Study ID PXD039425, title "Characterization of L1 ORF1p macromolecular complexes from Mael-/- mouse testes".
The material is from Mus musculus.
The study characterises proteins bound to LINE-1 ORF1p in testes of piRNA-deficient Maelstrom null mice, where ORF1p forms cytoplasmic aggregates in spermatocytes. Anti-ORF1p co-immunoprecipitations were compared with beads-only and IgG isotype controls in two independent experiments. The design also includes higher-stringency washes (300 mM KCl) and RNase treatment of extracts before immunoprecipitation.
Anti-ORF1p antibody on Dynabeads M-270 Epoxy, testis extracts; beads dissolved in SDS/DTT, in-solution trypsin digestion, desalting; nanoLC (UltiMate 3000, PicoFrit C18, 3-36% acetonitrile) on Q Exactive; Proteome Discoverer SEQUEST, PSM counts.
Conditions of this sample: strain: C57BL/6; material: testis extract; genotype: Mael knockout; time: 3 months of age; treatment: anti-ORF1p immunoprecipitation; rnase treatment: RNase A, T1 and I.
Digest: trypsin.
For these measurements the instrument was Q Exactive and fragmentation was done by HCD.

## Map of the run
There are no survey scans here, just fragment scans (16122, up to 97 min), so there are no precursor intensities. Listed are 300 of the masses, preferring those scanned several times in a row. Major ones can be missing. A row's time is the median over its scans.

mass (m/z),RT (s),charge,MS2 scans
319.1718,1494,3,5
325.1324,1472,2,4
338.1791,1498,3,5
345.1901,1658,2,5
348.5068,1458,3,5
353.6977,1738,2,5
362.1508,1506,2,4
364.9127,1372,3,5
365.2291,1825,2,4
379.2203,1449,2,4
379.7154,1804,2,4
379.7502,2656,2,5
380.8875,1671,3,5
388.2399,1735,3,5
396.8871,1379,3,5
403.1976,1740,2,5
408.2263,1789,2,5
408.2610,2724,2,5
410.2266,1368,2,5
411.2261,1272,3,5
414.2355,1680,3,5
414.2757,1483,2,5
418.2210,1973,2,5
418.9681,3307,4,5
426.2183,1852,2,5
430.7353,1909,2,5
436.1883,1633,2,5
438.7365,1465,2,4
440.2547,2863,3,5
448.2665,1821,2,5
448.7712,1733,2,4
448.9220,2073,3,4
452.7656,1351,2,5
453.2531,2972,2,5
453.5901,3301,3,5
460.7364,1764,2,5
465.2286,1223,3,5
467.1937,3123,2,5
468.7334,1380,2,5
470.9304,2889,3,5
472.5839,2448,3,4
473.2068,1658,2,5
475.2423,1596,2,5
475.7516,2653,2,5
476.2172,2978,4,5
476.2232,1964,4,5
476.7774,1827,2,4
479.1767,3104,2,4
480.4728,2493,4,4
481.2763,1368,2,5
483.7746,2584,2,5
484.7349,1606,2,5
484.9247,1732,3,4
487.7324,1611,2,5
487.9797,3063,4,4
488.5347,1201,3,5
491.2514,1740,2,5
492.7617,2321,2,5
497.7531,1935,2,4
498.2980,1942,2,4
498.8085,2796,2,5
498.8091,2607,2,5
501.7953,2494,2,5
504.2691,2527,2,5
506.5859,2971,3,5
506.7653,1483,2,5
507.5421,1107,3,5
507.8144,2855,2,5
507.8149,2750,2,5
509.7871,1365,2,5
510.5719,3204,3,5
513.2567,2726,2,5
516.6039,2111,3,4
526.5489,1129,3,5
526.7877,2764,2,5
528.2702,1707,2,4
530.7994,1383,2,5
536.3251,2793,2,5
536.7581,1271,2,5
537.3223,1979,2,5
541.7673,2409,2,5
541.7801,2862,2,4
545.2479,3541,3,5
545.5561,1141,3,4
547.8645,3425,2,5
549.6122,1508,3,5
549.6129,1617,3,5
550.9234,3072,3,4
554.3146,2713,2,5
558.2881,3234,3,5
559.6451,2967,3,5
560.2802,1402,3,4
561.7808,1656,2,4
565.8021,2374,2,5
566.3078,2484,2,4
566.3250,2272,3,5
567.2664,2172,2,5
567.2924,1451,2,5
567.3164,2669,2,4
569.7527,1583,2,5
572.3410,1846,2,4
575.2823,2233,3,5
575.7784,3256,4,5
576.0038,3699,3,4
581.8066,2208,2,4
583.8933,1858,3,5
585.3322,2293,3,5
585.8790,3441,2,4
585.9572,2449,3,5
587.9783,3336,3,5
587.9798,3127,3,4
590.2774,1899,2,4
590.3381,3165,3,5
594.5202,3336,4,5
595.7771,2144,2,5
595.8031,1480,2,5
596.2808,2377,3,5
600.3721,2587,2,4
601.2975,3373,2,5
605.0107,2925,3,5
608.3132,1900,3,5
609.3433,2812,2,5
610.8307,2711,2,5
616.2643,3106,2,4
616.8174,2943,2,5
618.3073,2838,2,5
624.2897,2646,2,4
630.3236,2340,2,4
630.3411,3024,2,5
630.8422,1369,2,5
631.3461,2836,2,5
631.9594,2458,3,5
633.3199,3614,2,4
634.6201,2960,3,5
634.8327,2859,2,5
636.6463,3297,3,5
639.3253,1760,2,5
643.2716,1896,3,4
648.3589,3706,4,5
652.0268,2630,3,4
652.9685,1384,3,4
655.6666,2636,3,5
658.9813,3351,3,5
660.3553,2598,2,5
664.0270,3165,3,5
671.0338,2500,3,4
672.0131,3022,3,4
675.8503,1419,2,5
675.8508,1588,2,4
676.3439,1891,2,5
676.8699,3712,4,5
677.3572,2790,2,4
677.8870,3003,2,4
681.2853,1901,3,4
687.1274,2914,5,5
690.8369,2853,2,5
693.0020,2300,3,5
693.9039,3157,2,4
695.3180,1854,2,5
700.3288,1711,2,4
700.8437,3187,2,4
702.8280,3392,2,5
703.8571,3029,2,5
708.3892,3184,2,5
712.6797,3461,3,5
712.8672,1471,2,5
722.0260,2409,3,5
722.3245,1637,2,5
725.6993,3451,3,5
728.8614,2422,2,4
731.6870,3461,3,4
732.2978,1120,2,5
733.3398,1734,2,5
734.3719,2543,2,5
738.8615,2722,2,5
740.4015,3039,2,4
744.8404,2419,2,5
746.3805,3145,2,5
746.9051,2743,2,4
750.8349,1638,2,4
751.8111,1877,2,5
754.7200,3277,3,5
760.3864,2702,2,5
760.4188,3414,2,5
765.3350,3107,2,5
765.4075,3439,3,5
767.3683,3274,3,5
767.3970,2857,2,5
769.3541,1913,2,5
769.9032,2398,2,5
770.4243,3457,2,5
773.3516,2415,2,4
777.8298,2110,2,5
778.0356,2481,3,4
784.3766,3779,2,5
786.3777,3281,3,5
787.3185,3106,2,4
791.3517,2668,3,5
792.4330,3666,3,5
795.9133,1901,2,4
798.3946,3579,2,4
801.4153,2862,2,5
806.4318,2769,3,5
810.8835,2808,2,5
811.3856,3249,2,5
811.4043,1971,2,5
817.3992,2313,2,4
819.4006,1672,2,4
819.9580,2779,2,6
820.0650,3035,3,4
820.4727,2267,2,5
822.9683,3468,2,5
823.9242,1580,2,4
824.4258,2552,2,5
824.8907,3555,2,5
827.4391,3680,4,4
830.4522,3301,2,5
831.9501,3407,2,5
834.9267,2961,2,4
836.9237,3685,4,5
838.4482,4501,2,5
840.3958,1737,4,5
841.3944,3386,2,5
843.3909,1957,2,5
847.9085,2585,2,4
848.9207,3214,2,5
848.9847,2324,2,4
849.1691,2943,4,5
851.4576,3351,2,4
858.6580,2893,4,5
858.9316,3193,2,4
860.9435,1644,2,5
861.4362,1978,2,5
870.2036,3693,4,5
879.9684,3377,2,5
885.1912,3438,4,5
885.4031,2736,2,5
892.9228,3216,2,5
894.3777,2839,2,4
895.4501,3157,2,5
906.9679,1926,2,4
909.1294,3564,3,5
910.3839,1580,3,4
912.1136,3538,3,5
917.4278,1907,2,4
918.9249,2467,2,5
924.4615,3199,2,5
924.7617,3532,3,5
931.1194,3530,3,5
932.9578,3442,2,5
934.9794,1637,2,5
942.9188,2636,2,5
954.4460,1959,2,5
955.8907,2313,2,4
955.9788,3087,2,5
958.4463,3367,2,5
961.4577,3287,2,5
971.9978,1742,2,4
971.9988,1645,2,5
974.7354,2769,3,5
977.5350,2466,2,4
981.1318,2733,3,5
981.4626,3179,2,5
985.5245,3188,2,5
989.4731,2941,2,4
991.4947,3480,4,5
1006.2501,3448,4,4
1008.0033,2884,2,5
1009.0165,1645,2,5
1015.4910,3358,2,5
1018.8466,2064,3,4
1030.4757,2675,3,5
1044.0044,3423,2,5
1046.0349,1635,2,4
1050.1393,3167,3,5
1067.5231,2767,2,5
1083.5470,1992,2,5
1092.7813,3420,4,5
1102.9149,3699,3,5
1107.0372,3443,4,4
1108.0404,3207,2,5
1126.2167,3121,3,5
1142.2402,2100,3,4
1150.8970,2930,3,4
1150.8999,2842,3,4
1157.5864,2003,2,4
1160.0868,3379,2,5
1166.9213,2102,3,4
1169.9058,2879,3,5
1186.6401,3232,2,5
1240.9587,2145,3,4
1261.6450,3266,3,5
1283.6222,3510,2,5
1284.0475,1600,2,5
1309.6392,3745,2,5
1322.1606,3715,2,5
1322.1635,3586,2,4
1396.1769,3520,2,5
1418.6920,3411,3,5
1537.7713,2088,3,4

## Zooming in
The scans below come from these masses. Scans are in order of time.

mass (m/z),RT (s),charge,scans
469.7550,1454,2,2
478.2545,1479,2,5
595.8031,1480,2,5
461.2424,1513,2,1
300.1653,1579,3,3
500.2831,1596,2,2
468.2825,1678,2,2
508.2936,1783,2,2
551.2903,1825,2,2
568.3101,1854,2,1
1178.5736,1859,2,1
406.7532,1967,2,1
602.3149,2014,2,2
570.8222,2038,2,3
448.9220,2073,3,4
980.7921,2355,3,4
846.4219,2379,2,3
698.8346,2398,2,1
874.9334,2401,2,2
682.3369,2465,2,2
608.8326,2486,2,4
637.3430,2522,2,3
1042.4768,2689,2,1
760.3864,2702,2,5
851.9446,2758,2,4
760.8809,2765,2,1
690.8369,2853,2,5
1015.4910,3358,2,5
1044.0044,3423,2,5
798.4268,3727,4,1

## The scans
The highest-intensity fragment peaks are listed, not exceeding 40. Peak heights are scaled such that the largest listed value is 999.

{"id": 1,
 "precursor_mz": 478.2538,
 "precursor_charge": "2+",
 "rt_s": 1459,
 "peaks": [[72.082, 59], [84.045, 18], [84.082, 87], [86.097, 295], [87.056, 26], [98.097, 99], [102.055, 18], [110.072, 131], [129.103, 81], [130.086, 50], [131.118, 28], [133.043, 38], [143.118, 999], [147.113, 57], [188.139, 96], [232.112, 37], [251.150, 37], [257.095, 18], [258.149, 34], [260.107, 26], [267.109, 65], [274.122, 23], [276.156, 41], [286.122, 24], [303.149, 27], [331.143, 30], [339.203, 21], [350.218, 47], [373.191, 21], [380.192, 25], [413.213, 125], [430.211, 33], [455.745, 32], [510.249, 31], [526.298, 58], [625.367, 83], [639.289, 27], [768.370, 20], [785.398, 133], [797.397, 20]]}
Ranked matches:
- [+57.0215]-LC[+57.0215]VLHEK, 0.90
Interpreted peaks: 143.118 (a1) | 86.097 (imm(L/I)) | 785.398 (y6) | 110.072 (imm(H)) | 413.213 (y3) | 84.082 (imm(K-NH3)) | 625.367 (y5) | 129.103 (y1-H2O) | 267.109 (HE internal) | 72.082 (imm(V)) | 526.298 (y4) | 147.113 (y1) | 130.086 (y1-NH3) | 350.218 (VLH internal) | 276.156 (y2) | 133.043 (imm(C(cam))) | 251.150 (LH internal) | 232.112 (C[+57.0215]V-CO internal) | 430.211 (b3) | 510.249 (C[+57.0215]VLH internal) | 331.143 (b2) | 303.149 (a2) | 260.107 (C[+57.0215]V internal) | 380.192 (LHE internal) | 373.191 (C[+57.0215]VL internal) | 768.370 (y6-NH3) | 102.055 (imm(E)) | 84.045 (imm(E-H2O))

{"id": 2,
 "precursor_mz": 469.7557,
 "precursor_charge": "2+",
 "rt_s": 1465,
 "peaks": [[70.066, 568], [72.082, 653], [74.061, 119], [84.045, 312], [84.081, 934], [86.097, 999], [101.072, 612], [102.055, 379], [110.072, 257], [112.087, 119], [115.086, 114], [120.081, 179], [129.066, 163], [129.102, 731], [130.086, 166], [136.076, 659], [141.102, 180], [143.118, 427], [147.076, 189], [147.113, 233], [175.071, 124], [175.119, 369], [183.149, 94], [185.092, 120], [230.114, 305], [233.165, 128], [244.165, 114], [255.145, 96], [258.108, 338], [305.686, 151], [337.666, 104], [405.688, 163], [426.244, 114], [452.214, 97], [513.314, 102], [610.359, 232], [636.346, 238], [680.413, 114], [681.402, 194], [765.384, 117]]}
Ranked matches:
- [+57.0215]-AEAPPLQR, 0.70
- AE[+57.0215]APPLQR, 0.15
The site of the modification is ambiguous.
Interpreted peaks (best match): 86.097 (imm(L/I)) | 101.072 (a1) | 70.066 (imm(P)) | 102.055 (imm(E)) | 175.119 (y1) | 258.108 (b2) | 84.045 (imm(E-H2O)) | 230.114 (a2) | 636.346 (b6) | 610.359 (y5) | 681.402 (y6) | 129.066 (b1) | 305.686 (y5^2) | 112.087 (imm(R-NH3)) | 513.314 (y4)

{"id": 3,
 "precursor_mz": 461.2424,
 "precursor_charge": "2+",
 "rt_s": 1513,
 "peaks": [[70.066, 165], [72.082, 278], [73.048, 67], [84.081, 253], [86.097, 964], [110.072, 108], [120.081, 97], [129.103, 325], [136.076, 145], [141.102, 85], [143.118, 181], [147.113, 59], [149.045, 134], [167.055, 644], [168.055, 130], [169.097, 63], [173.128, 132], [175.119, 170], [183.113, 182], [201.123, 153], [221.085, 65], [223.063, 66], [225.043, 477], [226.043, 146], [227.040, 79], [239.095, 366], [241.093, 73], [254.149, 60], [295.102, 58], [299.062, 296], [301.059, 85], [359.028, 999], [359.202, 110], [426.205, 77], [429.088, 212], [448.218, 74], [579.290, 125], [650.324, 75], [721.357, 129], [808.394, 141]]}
Ranked matches:
- ISAAGYPSR, 0.99
Interpreted peaks: 86.097 (imm(L/I)) | 183.113 (b2-H2O) | 175.119 (y1) | 70.066 (imm(P)) | 201.123 (b2) | 136.076 (imm(Y)) | 808.394 (y8) | 173.128 (a2) | 721.357 (y7) | 579.290 (y5) | 359.202 (y3) | 650.324 (y6) | 254.149 (b3-H2O)

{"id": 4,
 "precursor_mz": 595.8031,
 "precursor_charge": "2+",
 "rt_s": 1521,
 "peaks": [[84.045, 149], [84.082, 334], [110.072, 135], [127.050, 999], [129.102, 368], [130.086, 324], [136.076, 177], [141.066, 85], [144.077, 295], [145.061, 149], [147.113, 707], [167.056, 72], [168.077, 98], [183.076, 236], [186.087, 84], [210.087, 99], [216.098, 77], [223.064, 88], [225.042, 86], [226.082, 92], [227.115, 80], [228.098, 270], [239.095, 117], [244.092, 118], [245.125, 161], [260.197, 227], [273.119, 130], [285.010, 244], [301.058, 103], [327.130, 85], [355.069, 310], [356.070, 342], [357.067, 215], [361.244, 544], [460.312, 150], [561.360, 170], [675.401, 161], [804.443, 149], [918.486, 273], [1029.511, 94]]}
Ranked matches:
- ANSNESQLVTK, 0.98
Interpreted peaks: 147.113 (y1) | 129.102 (y1-H2O) | 84.082 (imm(K-NH3)) | 130.086 (y1-NH3) | 918.486 (y8) | 675.401 (y6) | 245.125 (a3) | 460.312 (y4) | 804.443 (y7) | 84.045 (imm(E-H2O)) | 273.119 (b3) | 168.077 (b2-H2O) | 186.087 (b2)

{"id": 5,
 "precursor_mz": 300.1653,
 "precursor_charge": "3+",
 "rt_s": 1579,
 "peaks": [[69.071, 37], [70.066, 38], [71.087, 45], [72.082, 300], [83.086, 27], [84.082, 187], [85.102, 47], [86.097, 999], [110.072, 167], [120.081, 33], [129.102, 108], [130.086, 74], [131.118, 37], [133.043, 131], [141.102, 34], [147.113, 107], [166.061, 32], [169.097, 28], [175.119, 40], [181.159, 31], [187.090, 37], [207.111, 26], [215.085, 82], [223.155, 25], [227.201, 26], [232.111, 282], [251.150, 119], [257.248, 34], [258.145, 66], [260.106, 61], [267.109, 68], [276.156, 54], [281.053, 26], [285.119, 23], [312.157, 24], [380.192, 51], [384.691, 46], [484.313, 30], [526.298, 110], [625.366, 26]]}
Ranked matches:
- VC[+57.0215]LLHEK, 0.55
- LC[+57.0215]VLHEK, 0.30
More than one peptide fits the precursor and some of the fragments.
Interpreted peaks (best match): 86.097 (imm(L/I)) | 72.082 (imm(V)) | 232.111 (a2) | 84.082 (imm(K-NH3)) | 110.072 (imm(H)) | 133.043 (imm(C(cam))) | 251.150 (LH internal) | 526.298 (y4) | 129.102 (y1-H2O) | 147.113 (y1) | 130.086 (y1-NH3) | 267.109 (HE internal) | 258.145 (y2-H2O) | 260.106 (b2) | 276.156 (y2) | 380.192 (LHE internal) | 207.111 (y3^2) | 223.155 (LH-CO internal)

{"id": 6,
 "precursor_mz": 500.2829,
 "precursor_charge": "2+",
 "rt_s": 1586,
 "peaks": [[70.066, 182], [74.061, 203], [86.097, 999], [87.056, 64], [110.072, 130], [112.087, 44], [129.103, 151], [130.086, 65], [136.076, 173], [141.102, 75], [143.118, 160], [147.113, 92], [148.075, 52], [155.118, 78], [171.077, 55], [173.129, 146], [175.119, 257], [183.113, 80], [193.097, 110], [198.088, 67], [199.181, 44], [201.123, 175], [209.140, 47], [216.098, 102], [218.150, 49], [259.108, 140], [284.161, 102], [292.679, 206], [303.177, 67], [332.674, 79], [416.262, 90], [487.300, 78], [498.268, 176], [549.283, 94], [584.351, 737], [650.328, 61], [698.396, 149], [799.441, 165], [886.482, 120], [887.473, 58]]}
Ranked matches:
- LSTNPALQR, 0.99
Interpreted peaks: 86.097 (imm(L/I)) | 584.351 (y5) | 175.119 (y1) | 292.679 (y5^2) | 74.061 (imm(T)) | 70.066 (imm(P)) | 201.123 (b2) | 799.441 (y7) | 698.396 (y6) | 173.129 (a2) | 886.482 (y8) | 284.161 (b3-H2O) | 216.098 (TN internal) | 416.262 (y3) | 183.113 (b2-H2O) | 487.300 (y4) | 198.088 (TN-H2O internal) | 303.177 (y2) | 87.056 (imm(N)) | 112.087 (imm(R-NH3))

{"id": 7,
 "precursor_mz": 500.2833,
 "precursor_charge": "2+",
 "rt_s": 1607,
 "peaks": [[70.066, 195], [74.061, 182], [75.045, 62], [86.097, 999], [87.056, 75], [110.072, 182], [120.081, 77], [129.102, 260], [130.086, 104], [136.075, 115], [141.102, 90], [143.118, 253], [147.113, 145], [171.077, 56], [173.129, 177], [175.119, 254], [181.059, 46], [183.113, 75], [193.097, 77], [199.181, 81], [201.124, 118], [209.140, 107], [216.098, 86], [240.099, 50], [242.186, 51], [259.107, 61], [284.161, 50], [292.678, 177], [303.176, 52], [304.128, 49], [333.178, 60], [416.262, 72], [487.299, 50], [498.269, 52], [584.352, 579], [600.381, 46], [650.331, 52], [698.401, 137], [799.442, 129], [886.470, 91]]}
Same precursor as scan 6 and at about the same time. Recurring here: that scan's y2, y3, y4, y5, y5^2, y6, y7 and y8.
Ranked matches:
- LSTNPALQR, 0.99
Interpreted peaks: 86.097 (imm(L/I)) | 584.352 (y5) | 175.119 (y1) | 70.066 (imm(P)) | 74.061 (imm(T)) | 173.129 (a2) | 292.678 (y5^2) | 698.401 (y6) | 799.442 (y7) | 201.124 (b2) | 886.470 (y8) | 216.098 (TN internal) | 183.113 (b2-H2O) | 87.056 (imm(N)) | 416.262 (y3) | 303.176 (y2) | 284.161 (b3-H2O) | 487.299 (y4)

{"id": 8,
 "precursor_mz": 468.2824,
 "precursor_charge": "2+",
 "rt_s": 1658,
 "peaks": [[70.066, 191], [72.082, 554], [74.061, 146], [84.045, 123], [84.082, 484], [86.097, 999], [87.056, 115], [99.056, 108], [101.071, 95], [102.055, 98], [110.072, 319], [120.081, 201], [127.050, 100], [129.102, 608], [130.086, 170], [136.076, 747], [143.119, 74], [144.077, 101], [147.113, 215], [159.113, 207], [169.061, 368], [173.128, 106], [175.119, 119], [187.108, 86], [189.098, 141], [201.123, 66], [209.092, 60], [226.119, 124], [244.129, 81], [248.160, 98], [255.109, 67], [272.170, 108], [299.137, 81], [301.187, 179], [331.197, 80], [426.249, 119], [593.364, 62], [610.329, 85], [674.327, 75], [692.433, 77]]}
Ranked matches:
- DKVVFVTK, 0.98
Interpreted peaks: 129.102 (y1-H2O) | 72.082 (imm(V)) | 84.082 (imm(K-NH3)) | 147.113 (y1) | 120.081 (imm(F)) | 130.086 (y1-NH3) | 74.061 (imm(T)) | 226.119 (b2-H2O) | 248.160 (y2) | 244.129 (b2) | 692.433 (y6) | 593.364 (y5)

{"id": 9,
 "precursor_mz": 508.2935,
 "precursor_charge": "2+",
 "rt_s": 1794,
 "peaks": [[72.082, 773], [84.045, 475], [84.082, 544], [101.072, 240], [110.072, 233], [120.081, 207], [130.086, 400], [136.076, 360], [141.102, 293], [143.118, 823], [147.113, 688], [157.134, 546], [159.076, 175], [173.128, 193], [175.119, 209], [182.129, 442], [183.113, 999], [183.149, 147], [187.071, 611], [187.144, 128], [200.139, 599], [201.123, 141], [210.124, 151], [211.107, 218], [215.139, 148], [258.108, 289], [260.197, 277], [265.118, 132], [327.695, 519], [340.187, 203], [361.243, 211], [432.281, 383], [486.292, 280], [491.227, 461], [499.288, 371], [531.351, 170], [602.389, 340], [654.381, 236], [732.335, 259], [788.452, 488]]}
Ranked matches:
- QVGEAVATLK, 0.99
Interpreted peaks: 72.082 (imm(V)) | 147.113 (y1) | 200.139 (a2) | 84.082 (imm(K-NH3)) | 788.452 (y8) | 84.045 (imm(E-H2O)) | 130.086 (y1-NH3) | 432.281 (y4) | 499.288 (prec-H2O^2) | 602.389 (y6) | 258.108 (GEA internal) | 260.197 (y2) | 101.072 (a1) | 211.107 (b2-NH3) | 361.243 (y3) | 531.351 (y5) | 210.124 (b2-H2O)

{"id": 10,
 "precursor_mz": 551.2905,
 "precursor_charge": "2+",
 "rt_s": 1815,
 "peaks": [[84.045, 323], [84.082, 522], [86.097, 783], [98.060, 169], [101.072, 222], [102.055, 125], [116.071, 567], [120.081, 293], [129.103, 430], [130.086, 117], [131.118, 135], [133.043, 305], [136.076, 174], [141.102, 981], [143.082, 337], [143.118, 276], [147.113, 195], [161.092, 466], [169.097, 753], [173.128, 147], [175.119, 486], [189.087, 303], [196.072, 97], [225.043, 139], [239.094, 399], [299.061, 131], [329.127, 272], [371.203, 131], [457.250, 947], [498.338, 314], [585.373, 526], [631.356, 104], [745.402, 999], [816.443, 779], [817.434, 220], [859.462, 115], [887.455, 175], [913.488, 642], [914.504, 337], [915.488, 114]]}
Ranked matches:
- STPAC[+57.0215]SPILR, 0.99
Interpreted peaks: 745.402 (y6) | 141.102 (PA-CO internal) | 457.250 (y8^2) | 86.097 (imm(L/I)) | 816.443 (y7) | 169.097 (PA internal) | 913.488 (y8) | 585.373 (y5) | 175.119 (y1) | 161.092 (a2) | 498.338 (y4) | 133.043 (imm(C(cam))) | 189.087 (b2) | 329.127 (PAC[+57.0215] internal)

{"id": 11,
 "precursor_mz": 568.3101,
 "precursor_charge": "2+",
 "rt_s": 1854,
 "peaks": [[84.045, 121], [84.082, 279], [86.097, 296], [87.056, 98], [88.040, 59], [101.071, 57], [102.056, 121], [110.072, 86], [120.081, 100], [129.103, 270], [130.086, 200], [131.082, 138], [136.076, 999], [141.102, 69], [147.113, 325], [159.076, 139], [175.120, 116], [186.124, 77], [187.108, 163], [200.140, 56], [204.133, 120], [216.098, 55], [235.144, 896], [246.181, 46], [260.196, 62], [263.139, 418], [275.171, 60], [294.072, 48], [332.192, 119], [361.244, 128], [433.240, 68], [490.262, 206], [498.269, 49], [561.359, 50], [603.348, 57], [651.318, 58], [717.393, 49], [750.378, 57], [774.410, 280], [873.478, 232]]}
Ranked matches:
- VYVGNLGTGAGK, 0.99
Interpreted peaks: 136.076 (imm(Y)) | 235.144 (a2) | 263.139 (b2) | 147.113 (y1) | 86.097 (imm(L/I)) | 774.410 (y9) | 84.082 (imm(K-NH3)) | 129.103 (y1-H2O) | 873.478 (y10) | 490.262 (y6) | 130.086 (y1-NH3) | 187.108 (y2-NH3) | 159.076 (GT internal) | 131.082 (GT-CO internal) | 204.133 (y2) | 332.192 (y4) | 87.056 (imm(N)) | 186.124 (y2-H2O) | 433.240 (y5) | 275.171 (y3) | 603.348 (y7) | 216.098 (GTG internal) | 717.393 (y8)

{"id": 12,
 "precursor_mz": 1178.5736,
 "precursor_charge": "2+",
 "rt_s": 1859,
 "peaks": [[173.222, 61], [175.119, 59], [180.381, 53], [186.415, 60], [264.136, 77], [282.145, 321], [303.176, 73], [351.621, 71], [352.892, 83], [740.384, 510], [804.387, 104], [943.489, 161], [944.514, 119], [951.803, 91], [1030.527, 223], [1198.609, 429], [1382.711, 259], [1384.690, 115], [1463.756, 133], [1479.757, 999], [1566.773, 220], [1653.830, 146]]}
Ranked matches:
- AAPTTSSSSSPPSPASPTSLNQGAR, 0.90
Interpreted peaks: 1479.757 (y15) | 740.384 (y15^2) | 1198.609 (y12) | 282.145 (SPP internal) | 1382.711 (y14) | 1030.527 (y10) | 1566.773 (y16) | 943.489 (y9) | 1653.830 (y17) | 264.136 (SPP-H2O internal) | 303.176 (y3) | 175.119 (y1)

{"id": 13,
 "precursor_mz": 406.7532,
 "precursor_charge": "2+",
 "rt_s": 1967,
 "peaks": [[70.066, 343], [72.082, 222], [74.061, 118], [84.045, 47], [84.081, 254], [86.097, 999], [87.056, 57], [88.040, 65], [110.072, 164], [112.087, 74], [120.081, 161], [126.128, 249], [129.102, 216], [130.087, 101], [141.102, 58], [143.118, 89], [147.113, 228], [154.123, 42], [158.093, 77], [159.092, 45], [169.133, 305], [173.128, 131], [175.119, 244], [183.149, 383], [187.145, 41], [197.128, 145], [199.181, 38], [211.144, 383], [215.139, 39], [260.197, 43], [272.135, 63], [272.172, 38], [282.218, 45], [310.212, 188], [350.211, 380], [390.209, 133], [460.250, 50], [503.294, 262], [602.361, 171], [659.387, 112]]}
Ranked matches:
- IPVLSQR, 0.98
Interpreted peaks: 86.097 (imm(L/I)) | 211.144 (b2) | 183.149 (a2) | 350.211 (y6^2) | 70.066 (imm(P)) | 169.133 (PV-CO internal) | 503.294 (y4) | 175.119 (y1) | 72.082 (imm(V)) | 310.212 (b3) | 602.361 (y5) | 197.128 (PV internal) | 390.209 (y3) | 158.093 (y1-NH3) | 112.087 (imm(R-NH3)) | 84.045 (imm(Q-NH3)) | 282.218 (a3)

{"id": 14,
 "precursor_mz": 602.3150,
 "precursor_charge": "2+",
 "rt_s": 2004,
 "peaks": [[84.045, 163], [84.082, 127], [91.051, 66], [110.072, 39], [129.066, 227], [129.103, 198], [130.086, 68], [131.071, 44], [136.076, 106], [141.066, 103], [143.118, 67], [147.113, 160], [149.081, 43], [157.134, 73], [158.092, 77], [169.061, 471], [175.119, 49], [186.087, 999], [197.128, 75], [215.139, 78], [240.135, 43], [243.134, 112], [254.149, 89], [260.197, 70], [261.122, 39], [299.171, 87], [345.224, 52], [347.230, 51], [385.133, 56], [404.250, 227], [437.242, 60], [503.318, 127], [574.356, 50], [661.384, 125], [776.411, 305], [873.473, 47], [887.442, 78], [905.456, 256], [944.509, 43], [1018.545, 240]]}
Ranked matches:
- GQLEDSAVGSLK, 0.99
Interpreted peaks: 186.087 (b2) | 169.061 (b2-NH3) | 776.411 (y8) | 905.456 (y9) | 1018.545 (y10) | 404.250 (y4) | 129.103 (y1-H2O) | 84.045 (imm(E-H2O)) | 147.113 (y1) | 84.082 (imm(K-NH3)) | 503.318 (y5) | 661.384 (y7) | 243.134 (LE internal) | 299.171 (b3) | 215.139 (LE-CO internal) | 887.442 (y9-H2O) | 158.092 (a2) | 260.197 (y2) | 130.086 (y1-NH3) | 347.230 (y3) | 574.356 (y6)

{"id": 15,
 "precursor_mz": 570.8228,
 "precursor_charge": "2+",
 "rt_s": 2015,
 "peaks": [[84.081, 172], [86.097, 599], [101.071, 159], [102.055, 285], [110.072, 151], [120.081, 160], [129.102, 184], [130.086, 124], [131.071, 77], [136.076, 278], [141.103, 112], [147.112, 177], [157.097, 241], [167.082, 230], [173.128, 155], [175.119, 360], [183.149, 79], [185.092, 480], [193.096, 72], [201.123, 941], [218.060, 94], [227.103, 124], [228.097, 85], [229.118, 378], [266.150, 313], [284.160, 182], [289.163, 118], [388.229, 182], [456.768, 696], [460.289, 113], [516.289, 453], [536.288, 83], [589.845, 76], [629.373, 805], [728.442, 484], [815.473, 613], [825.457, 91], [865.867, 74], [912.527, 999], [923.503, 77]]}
Ranked matches:
- VEPSVLQVNR, 0.99
Interpreted peaks: 912.527 (y8) | 201.123 (a2) | 629.373 (y5) | 456.768 (y8^2) | 815.473 (y7) | 86.097 (imm(L/I)) | 728.442 (y6) | 185.092 (PS internal) | 516.289 (y4) | 229.118 (b2) | 175.119 (y1) | 266.150 (PSV-H2O internal) | 102.055 (imm(E)) | 157.097 (PS-CO internal) | 167.082 (PS-H2O internal) | 284.160 (PSV internal) | 388.229 (y3) | 101.071 (imm(Q)) | 227.103 (EP internal) | 289.163 (y2)

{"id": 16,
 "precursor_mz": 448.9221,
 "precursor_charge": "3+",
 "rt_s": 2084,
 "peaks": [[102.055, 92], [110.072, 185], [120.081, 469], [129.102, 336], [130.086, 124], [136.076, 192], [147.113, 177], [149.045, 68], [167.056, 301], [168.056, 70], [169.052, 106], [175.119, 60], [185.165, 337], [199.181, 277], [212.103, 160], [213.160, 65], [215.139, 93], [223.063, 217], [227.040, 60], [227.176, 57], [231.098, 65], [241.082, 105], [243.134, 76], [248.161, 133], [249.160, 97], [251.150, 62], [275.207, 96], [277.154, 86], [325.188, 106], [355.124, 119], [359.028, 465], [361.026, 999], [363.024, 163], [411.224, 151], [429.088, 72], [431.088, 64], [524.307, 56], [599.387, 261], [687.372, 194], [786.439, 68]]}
Ranked matches:
- IIEENFPNIKK, 0.45
- IIEENFPNLKK, 0.45
Mass alone cannot separate the I and L versions.
Interpreted peaks (best match): 120.081 (imm(F)) | 129.102 (y1-H2O) | 199.181 (a2) | 599.387 (y5) | 147.113 (y1) | 411.224 (y10^3) | 130.086 (y1-NH3) | 325.188 (PNI internal) | 275.207 (y2) | 102.055 (imm(E)) | 227.176 (b2)

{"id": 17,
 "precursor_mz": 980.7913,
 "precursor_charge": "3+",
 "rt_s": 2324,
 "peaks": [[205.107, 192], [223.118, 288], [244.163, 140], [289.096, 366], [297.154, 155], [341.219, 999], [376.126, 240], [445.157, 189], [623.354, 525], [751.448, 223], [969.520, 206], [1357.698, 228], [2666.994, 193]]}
Ranked matches:
- ASESVDNYDINFMNWFQQKPGQPPK, 0.60
Interpreted peaks: 341.219 (y3) | 623.354 (y6) | 751.448 (y7) | 244.163 (y2)

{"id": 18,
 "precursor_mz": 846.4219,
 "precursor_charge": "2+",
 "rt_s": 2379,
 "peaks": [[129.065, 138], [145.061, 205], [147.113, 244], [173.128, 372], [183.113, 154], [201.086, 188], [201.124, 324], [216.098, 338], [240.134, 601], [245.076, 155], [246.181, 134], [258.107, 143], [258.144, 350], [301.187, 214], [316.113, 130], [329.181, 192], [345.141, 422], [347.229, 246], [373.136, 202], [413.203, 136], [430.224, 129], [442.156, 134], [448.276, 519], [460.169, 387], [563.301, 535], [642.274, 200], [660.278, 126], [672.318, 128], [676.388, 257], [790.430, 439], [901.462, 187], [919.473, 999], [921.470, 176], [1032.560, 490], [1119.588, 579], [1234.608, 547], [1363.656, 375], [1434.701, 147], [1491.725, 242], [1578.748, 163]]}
Ranked matches:
- ISGAEDSIENIDTTVK, 0.99
Interpreted peaks: 919.473 (y8) | 240.134 (b3-H2O) | 1119.588 (y10) | 1234.608 (y11) | 563.301 (y5) | 448.276 (y4) | 1032.560 (y9) | 790.430 (y7) | 345.141 (SGAE internal) | 1363.656 (y12) | 173.128 (a2) | 258.144 (b3) | 216.098 (SGA internal) | 201.124 (b2) | 676.388 (y6) | 347.229 (y3) | 147.113 (y1) | 1491.725 (y14) | 301.187 (a4) | 145.061 (SG internal) | 373.136 (GAED internal) | 642.274 (b7-H2O) | 329.181 (b4) | 201.086 (AE internal) | 901.462 (y8-H2O) | 1578.748 (y15) | 245.076 (ED internal) | 183.113 (b2-H2O) | 1434.701 (y13) | 258.107 (GAE internal) | 129.065 (GA internal) | 246.181 (y2) | 316.113 (AED internal) | 660.278 (b7)

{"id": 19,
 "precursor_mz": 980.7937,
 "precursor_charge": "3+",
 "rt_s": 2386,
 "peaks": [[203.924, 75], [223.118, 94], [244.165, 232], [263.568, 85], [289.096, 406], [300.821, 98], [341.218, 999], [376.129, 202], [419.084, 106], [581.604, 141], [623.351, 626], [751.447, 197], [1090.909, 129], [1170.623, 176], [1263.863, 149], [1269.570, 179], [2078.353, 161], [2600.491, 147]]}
Ranked matches:
- ASESVDNYDINFMNWFQQKPGQPPK, 0.60
Interpreted peaks: 341.218 (y3) | 623.351 (y6) | 244.165 (y2) | 751.447 (y7)

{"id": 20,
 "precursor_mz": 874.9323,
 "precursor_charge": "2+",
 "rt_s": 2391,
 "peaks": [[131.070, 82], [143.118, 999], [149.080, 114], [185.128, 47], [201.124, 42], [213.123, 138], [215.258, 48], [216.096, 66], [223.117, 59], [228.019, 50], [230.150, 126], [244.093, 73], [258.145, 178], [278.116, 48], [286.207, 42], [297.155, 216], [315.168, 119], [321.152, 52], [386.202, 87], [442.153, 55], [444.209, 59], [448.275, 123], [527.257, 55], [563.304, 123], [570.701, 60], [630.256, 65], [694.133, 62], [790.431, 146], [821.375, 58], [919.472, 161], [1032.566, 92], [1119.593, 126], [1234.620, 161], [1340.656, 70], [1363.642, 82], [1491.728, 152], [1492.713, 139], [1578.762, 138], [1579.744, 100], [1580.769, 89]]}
Relative to scan 18, the neutral mass is about 57.02 Da heavier. Shared peaks include scan 18's y7, y8, y9, y10, y11, y12, y14 and y15. Shifted by that mass: that scan's b2 to 258.145, b3 to 315.168, b4 to 386.202.
Ranked matches:
- [+57.0215]-ISGAEDSIENIDTTVK, 0.80
Interpreted peaks: 143.118 (a1) | 297.155 (b3-H2O) | 258.145 (b2) | 1234.620 (y11) | 919.472 (y8) | 1491.728 (y14) | 790.431 (y7) | 1578.762 (y15) | 1119.593 (y10) | 230.150 (a2) | 448.275 (y4) | 563.304 (y5) | 315.168 (b3) | 1032.566 (y9) | 386.202 (b4) | 1363.642 (y12) | 244.093 (EN internal) | 216.096 (SGA internal) | 444.209 (SIEN internal) | 201.124 (SI internal)

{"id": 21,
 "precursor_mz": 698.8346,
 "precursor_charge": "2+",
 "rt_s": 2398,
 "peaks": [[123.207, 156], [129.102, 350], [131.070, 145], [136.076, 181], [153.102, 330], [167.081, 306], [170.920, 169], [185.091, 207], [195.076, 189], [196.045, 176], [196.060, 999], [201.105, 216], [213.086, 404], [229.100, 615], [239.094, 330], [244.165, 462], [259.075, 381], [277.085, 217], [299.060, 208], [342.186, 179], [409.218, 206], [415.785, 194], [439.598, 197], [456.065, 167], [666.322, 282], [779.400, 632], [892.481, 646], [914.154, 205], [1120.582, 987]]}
Ranked matches:
- EM[+15.9949]PMIIQEAYR, 0.99
Interpreted peaks: 1120.582 (y9) | 892.481 (y7) | 779.400 (y6) | 213.086 (b2-CH4SO) | 259.075 (b2-H2O) | 666.322 (y5) | 277.085 (b2) | 409.218 (y3) | 136.076 (imm(Y)) | 342.186 (PMI internal)

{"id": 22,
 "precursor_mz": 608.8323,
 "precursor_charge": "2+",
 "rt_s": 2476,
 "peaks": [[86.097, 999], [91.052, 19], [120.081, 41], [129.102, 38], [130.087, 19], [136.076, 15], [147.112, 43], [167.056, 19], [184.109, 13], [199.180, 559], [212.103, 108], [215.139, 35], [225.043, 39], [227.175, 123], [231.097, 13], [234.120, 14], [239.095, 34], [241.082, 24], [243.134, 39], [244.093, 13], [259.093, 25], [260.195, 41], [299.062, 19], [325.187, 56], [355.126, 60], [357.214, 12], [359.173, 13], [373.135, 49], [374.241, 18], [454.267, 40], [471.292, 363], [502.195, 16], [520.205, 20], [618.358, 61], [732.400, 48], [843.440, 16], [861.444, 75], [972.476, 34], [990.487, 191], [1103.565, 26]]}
Ranked matches:
- IIEENFPNIK, 0.50
- IIEENFPNLK, 0.50
Mass alone cannot separate the I and L versions.
Interpreted peaks (best match): 86.097 (imm(L/I)) | 199.180 (a2) | 471.292 (y4) | 990.487 (y8) | 227.175 (b2) | 212.103 (PN internal) | 861.444 (y7) | 618.358 (y5) | 355.126 (EEN-H2O internal) | 325.187 (PNI internal) | 373.135 (EEN internal) | 732.400 (y6) | 147.112 (y1) | 120.081 (imm(F)) | 260.195 (y2) | 454.267 (y4-NH3) | 243.134 (IE internal) | 129.102 (y1-H2O) | 215.139 (IE-CO internal) | 972.476 (y8-H2O) | 1103.565 (y9) | 259.093 (EE internal) | 241.082 (EE-H2O internal) | 520.205 (EENF internal) | 130.087 (y1-NH3) | 374.241 (y3) | 231.097 (EE-CO internal) | 359.173 (NFP internal) | 244.093 (EN internal) | 184.109 (PN-CO internal) | 357.214 (y3-NH3)

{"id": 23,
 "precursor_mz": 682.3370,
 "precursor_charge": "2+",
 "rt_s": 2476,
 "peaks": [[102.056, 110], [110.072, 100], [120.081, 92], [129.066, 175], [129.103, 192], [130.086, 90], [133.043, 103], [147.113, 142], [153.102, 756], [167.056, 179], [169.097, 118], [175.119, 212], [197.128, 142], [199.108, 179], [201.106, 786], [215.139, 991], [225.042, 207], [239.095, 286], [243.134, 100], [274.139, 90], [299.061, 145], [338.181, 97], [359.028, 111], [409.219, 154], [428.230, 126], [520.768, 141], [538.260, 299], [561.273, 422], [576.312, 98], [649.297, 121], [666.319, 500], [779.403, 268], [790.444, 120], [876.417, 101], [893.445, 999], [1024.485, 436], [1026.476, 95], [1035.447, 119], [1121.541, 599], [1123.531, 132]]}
Ranked matches:
- EIPMNIQEAYR, 0.99
Interpreted peaks: 893.445 (y7) | 215.139 (a2) | 1121.541 (y9) | 666.319 (y5) | 1024.485 (y8) | 561.273 (y9^2) | 538.260 (y4) | 779.403 (y6) | 175.119 (y1) | 409.219 (y3) | 649.297 (y5-NH3) | 102.056 (a1) | 876.417 (y7-NH3) | 243.134 (b2) | 338.181 (y2)

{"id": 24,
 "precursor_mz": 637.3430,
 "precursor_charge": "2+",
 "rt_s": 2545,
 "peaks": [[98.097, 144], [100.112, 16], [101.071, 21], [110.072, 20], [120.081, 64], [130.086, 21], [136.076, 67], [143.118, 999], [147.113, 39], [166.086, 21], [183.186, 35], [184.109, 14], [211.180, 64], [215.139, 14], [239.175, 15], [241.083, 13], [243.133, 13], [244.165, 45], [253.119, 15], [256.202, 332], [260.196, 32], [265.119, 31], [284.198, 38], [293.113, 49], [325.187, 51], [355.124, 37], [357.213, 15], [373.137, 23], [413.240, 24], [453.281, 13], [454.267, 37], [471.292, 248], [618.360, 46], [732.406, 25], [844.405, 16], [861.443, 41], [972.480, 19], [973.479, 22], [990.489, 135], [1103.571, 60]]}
Ranked matches:
- [+57.0215]-IIEENFPNIK, 0.45
- [+57.0215]-IIEENFPNLK, 0.45
Mass alone cannot separate the I and L versions.
Interpreted peaks (best match): 143.118 (a1) | 256.202 (a2) | 471.292 (y4) | 990.489 (y8) | 120.081 (imm(F)) | 1103.571 (y9) | 325.187 (PNI internal) | 618.360 (y5) | 861.443 (y7) | 147.113 (y1) | 284.198 (b2) | 454.267 (y4-NH3) | 355.124 (EEN-H2O internal) | 260.196 (y2) | 732.406 (y6) | 413.240 (b3) | 373.137 (EEN internal) | 973.479 (y8-H2O isotope) | 130.086 (y1-NH3) | 972.480 (y8-H2O) | 357.213 (y3-NH3) | 215.139 (IE-CO internal) | 243.133 (IE internal) | 453.281 (y4-H2O)

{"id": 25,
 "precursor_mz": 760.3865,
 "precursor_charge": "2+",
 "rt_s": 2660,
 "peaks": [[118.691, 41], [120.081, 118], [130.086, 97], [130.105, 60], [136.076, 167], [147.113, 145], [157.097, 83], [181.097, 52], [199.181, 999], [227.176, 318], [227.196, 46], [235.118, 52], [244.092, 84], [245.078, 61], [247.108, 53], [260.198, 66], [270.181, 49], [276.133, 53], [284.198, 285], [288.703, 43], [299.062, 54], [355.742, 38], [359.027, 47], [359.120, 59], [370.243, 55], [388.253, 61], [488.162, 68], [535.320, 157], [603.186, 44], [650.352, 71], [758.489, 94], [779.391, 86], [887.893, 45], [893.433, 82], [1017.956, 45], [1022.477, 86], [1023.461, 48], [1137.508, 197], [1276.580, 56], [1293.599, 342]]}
Ranked matches:
- IIGVDENEDFQLK, 0.70
- IIGVDENEDFQIK, 0.30
Mass alone cannot separate the I and L versions.
Interpreted peaks (best match): 199.181 (a2) | 1293.599 (y11) | 227.176 (b2) | 284.198 (b3) | 1137.508 (y9) | 535.320 (y4) | 147.113 (y1) | 120.081 (imm(F)) | 130.086 (y1-NH3) | 779.391 (y6) | 1022.477 (y8) | 244.092 (EN internal) | 157.097 (GV internal) | 893.433 (y7) | 650.352 (y5) | 488.162 (DENE internal) | 260.198 (y2) | 388.253 (y3) | 245.078 (DE internal) | 359.120 (DEN internal) | 1276.580 (y11-NH3) | 370.243 (y3-H2O) | 276.133 (FQ internal) | 270.181 (IGV internal)

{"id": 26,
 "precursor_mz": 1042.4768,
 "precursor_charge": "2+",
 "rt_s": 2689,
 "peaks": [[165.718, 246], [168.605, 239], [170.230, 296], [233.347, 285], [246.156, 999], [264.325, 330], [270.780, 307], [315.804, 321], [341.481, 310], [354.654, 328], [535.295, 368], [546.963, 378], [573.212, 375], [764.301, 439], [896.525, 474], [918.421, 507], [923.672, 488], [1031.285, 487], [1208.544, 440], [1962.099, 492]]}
Ranked matches: unidentified

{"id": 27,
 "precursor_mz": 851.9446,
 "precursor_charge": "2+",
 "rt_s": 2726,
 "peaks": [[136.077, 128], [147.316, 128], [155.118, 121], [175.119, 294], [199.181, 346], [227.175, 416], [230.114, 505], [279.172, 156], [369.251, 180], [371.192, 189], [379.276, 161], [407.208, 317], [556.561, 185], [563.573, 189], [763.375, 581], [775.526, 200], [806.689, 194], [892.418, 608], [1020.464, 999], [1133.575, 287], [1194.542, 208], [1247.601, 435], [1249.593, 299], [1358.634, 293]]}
Ranked matches:
- ILTQNIQEIQDTMR, 0.99
Interpreted peaks: 892.418 (y7) | 763.375 (y6) | 230.114 (TQ internal) | 1247.601 (y10) | 227.175 (b2) | 199.181 (a2) | 407.208 (y3) | 175.119 (y1) | 1358.634 (y11-NH3) | 371.192 (IQE internal)

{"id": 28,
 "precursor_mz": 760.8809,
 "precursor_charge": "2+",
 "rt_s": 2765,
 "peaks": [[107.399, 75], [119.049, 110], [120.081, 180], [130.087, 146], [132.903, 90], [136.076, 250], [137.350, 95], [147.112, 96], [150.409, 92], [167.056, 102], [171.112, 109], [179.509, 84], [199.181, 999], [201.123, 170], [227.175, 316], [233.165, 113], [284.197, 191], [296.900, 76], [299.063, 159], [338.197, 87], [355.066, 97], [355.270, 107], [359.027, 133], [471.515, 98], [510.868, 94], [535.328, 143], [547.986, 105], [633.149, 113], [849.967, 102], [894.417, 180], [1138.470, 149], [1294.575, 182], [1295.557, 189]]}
Ranked matches:
- IIGVDEN[+0.9840]EDFQLK, 0.75
- IIGVDEN[+0.9840]EDFQIK, 0.15
Mass alone cannot separate the I and L versions.
Interpreted peaks (best match): 199.181 (a2) | 227.175 (b2) | 284.197 (b3) | 1294.575 (y11) | 894.417 (y7) | 120.081 (imm(F)) | 1138.470 (y9) | 130.087 (y1-NH3) | 535.328 (y4) | 171.112 (IG internal) | 147.112 (y1)

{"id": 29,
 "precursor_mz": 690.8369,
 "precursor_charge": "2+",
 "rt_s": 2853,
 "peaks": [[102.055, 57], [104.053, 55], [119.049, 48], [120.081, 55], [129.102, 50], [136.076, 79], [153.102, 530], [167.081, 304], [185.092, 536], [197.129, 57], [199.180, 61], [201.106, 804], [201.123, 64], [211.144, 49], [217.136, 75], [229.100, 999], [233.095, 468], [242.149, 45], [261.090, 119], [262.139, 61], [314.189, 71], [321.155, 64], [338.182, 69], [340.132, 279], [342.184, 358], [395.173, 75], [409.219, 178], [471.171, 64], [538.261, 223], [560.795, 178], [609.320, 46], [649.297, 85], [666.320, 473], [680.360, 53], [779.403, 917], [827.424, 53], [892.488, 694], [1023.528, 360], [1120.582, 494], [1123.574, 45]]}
Relative to scan 21, this peptide measures about 16.00 Da lighter. Recurring here: that scan's y3, y5, y6, y7 and y9. Shifted by that mass: scan 21's b2 to 261.090.
Ranked matches:
- EMPMIIQEAYR, 0.99
Interpreted peaks: 229.100 (MP internal) | 779.403 (y6) | 201.106 (MP-CO internal) | 892.488 (y7) | 1120.582 (y9) | 666.320 (y5) | 233.095 (a2) | 1023.528 (y8) | 342.184 (PMI internal) | 340.132 (b3-H2O) | 538.261 (y4) | 409.219 (y3) | 560.795 (y9^2) | 261.090 (b2) | 649.297 (y5-NH3) | 136.076 (imm(Y)) | 338.182 (y2) | 321.155 (y2-NH3) | 471.171 (b4-H2O) | 102.055 (a1) | 104.053 (imm(M)) | 242.149 (IQ internal)

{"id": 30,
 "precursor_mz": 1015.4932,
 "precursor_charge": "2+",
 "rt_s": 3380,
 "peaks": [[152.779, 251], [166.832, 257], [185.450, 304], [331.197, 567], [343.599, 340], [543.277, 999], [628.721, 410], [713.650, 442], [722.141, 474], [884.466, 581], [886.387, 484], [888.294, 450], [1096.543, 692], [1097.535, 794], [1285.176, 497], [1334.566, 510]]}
Ranked matches:
- ANASIC[+57.0215]FAVPDPLMPDPSK, 0.60
Interpreted peaks: 543.277 (y5) | 1096.543 (y10) | 884.466 (y8) | 331.197 (y3)

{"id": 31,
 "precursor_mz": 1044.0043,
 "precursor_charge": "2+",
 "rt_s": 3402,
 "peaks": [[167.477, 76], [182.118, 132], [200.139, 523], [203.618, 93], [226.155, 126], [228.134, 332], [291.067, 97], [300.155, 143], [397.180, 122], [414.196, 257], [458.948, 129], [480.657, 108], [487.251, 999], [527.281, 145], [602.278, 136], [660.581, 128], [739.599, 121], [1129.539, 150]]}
Ranked matches:
- NIADLMTQAGVEELDPENK, 0.90
Interpreted peaks: 487.251 (y4) | 200.139 (a2) | 228.134 (b2) | 414.196 (b4) | 1129.539 (y10) | 527.281 (b5) | 300.155 (IAD internal) | 602.278 (y5)

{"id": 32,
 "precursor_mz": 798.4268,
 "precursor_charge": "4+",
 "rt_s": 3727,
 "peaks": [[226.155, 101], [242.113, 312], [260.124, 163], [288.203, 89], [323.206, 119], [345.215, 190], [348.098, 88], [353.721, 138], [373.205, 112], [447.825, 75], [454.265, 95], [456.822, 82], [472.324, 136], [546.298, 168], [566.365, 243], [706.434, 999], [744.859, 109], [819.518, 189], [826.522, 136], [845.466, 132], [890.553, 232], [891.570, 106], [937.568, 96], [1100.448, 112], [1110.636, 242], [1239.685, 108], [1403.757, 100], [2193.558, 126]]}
Ranked matches:
- KLVYFIDDLNM[+15.9949]PEVDLYGTIQPHALLR picked at isotope +1, 0.50
Interpreted peaks: 706.434 (y6) | 345.215 (y6-NH3^2) | 353.721 (y6^2) | 472.324 (y4) | 288.203 (y2)

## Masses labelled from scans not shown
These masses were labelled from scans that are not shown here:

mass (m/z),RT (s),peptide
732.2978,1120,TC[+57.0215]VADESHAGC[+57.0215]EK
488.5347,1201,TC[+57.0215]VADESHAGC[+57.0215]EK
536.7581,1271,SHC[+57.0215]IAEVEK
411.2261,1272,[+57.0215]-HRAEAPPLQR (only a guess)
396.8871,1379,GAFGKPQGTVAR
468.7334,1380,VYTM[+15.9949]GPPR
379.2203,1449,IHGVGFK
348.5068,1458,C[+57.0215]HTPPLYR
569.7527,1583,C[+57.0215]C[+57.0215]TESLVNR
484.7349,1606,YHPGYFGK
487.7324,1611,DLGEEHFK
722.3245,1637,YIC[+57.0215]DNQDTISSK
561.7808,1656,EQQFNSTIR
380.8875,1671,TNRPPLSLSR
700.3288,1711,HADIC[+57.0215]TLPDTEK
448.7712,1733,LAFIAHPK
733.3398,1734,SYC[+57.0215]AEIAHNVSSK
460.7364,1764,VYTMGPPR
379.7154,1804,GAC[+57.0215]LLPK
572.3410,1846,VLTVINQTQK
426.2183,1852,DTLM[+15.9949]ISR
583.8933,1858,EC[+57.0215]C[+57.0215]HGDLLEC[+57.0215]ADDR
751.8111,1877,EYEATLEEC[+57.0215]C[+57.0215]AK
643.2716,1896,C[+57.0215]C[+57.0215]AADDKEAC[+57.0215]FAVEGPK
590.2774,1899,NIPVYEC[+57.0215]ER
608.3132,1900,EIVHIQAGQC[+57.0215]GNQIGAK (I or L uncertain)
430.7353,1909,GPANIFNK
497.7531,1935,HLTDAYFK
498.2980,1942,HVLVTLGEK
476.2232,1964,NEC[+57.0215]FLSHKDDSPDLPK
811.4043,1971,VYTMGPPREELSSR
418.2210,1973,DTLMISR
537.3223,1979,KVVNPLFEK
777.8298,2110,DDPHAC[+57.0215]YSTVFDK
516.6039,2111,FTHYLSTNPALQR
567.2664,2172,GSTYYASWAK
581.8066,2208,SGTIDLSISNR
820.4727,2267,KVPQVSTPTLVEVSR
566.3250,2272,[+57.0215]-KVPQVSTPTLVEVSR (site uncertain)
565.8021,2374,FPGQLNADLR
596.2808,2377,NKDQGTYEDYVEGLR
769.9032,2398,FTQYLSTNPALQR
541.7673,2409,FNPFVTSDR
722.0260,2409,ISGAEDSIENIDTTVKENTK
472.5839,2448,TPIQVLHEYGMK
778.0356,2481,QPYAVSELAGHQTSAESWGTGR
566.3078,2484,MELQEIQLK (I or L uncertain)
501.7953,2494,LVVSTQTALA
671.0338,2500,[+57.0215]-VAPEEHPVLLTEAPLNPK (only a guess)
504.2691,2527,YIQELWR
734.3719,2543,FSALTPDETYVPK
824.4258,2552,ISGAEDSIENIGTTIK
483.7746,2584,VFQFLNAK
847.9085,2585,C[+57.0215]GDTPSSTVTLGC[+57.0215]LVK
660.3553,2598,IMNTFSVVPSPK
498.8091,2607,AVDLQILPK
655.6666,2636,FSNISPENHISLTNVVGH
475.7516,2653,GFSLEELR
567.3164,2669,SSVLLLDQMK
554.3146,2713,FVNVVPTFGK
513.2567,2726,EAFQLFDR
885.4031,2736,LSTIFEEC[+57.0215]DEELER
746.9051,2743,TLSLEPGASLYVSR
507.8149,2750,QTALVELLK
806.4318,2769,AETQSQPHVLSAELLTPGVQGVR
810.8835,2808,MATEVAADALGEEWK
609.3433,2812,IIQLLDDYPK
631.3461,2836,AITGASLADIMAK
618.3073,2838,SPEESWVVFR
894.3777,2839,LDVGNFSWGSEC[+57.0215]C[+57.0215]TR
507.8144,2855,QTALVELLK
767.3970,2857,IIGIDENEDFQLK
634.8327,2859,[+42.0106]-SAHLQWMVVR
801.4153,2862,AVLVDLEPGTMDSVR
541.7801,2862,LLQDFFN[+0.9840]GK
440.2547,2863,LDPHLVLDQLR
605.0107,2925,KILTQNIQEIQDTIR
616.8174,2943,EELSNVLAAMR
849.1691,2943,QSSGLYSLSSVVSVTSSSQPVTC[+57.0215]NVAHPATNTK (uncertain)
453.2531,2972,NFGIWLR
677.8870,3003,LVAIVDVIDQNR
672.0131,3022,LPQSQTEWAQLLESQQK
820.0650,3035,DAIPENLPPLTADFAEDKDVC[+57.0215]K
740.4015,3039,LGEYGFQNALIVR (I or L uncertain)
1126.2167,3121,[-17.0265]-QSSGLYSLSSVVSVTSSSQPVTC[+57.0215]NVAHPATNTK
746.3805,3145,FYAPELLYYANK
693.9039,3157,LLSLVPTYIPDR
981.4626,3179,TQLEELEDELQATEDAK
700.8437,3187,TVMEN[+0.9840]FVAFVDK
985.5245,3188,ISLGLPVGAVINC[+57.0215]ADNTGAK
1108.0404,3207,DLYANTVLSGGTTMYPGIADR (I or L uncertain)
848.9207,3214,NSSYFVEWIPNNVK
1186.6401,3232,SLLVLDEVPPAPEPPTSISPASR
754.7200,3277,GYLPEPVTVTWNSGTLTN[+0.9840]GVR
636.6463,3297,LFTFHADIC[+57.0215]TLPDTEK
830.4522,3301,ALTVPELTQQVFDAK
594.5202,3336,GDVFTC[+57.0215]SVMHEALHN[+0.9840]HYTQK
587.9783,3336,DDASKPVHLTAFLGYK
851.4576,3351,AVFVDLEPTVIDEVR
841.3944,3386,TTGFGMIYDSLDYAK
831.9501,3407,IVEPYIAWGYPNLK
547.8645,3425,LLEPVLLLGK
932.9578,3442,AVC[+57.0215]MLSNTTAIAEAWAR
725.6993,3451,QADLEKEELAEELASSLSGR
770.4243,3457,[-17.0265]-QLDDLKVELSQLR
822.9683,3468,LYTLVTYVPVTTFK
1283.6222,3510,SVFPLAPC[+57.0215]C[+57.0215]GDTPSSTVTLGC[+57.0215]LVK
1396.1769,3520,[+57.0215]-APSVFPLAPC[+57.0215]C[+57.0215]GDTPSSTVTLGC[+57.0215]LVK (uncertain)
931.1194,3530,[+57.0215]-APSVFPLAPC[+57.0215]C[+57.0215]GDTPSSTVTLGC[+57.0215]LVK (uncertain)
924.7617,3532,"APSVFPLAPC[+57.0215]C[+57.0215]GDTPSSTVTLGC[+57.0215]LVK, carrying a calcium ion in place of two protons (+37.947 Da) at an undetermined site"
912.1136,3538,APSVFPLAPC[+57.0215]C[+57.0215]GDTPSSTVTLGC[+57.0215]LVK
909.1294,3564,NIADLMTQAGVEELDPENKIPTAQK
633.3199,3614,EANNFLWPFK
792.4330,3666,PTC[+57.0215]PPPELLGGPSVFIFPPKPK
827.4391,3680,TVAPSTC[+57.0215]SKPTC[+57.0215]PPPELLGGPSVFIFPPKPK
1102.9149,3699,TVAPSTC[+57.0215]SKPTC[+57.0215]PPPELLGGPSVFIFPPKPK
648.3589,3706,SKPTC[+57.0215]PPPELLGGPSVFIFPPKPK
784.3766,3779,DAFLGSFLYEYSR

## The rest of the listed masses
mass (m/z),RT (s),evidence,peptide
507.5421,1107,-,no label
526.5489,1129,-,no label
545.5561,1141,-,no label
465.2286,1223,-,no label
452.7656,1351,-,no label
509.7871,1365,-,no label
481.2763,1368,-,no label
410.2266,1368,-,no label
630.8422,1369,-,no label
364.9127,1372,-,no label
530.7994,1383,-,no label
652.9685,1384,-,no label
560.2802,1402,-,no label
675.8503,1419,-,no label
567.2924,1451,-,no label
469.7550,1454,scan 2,[+57.0215]-AEAPPLQR (site uncertain)
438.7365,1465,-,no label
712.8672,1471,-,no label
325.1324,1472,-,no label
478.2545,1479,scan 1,[+57.0215]-LC[+57.0215]VLHEK
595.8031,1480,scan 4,ANSNESQLVTK
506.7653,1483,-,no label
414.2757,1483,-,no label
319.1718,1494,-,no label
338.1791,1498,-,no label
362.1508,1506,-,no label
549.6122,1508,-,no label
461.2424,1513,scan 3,ISAAGYPSR
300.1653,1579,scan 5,VC[+57.0215]LLHEK (uncertain)
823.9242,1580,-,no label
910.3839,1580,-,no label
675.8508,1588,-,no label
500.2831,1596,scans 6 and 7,LSTNPALQR
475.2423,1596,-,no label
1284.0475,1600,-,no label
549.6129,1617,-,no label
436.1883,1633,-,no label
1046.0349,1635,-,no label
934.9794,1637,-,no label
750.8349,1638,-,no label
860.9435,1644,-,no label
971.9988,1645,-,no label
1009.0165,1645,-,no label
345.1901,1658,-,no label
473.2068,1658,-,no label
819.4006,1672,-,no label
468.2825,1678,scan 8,DKVVFVTK
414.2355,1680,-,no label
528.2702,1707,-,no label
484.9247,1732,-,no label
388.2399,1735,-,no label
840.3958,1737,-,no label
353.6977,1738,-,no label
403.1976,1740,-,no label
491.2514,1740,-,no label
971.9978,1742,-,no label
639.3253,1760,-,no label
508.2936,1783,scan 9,QVGEAVATLK
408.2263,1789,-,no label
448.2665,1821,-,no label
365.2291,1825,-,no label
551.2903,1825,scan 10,STPAC[+57.0215]SPILR
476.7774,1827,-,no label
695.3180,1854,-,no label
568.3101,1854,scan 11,VYVGNLGTGAGK
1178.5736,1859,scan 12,AAPTTSSSSSPPSPASPTSLNQGAR
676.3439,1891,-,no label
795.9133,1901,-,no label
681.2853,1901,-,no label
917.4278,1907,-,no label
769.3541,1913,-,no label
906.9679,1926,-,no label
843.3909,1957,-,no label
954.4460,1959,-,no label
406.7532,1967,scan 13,IPVLSQR
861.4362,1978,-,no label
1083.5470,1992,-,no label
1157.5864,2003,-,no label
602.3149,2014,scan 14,GQLEDSAVGSLK
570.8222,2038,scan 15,VEPSVLQVNR
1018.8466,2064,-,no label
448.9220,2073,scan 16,IIEENFPNIKK (I or L uncertain)
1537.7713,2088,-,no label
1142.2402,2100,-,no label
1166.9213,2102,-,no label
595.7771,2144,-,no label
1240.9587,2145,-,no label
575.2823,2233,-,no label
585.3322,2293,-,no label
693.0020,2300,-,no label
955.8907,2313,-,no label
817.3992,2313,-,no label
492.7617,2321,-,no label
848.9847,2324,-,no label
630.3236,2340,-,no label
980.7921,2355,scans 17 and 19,ASESVDNYDINFMNWFQQKPGQPPK (uncertain)
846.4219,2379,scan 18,ISGAEDSIENIDTTVK
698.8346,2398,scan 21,EM[+15.9949]PMIIQEAYR
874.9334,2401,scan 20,[+57.0215]-ISGAEDSIENIDTTVK (uncertain)
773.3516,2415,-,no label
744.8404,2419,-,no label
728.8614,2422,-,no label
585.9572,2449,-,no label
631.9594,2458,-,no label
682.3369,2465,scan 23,EIPMNIQEAYR
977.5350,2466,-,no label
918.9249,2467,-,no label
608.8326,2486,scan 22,IIEENFPNIK (I or L uncertain)
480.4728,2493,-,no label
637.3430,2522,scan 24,[+57.0215]-IIEENFPNIK (I or L uncertain)
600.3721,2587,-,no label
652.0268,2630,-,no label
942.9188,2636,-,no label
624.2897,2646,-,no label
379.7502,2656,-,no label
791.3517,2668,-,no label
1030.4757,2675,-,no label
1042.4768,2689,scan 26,no label
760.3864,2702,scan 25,IIGVDENEDFQLK (I or L uncertain)
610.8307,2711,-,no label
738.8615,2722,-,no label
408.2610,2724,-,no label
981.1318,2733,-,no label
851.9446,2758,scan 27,ILTQNIQEIQDTMR
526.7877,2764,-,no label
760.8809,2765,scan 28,IIGVDEN[+0.9840]EDFQLK (I or L uncertain)
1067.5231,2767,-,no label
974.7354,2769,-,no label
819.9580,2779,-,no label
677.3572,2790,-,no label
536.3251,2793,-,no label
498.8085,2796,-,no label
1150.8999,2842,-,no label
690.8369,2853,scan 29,EMPMIIQEAYR
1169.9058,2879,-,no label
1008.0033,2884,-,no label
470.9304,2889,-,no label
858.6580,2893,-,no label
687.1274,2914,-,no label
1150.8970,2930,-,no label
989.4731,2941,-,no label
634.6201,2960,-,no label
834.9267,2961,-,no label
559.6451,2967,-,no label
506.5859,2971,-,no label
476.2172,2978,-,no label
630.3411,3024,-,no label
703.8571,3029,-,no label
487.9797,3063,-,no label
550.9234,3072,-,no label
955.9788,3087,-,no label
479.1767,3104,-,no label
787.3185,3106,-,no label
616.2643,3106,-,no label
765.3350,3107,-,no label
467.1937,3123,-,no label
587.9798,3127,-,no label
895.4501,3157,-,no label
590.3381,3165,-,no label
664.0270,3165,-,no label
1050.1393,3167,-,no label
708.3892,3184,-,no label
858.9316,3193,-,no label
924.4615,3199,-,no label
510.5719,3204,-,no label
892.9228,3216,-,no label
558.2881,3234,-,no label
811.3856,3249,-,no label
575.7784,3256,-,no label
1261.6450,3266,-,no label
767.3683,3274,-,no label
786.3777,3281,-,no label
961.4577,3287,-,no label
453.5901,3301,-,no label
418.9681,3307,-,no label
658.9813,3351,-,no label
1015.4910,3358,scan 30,ANASIC[+57.0215]FAVPDPLMPDPSK (uncertain)
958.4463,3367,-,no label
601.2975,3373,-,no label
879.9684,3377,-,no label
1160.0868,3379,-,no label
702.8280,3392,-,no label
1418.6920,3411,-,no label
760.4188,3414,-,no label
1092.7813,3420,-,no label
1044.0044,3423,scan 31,NIADLMTQAGVEELDPENK
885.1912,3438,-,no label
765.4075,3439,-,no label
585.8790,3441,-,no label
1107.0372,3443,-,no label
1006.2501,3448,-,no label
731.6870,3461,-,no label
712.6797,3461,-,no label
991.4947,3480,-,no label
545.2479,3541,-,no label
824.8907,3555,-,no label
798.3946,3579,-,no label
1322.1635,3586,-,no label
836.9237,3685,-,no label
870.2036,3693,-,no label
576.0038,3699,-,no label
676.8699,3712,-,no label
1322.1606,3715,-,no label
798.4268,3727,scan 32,KLVYFIDDLNM[+15.9949]PEVDLYGTIQPHALLR picked at isotope +1 (uncertain)
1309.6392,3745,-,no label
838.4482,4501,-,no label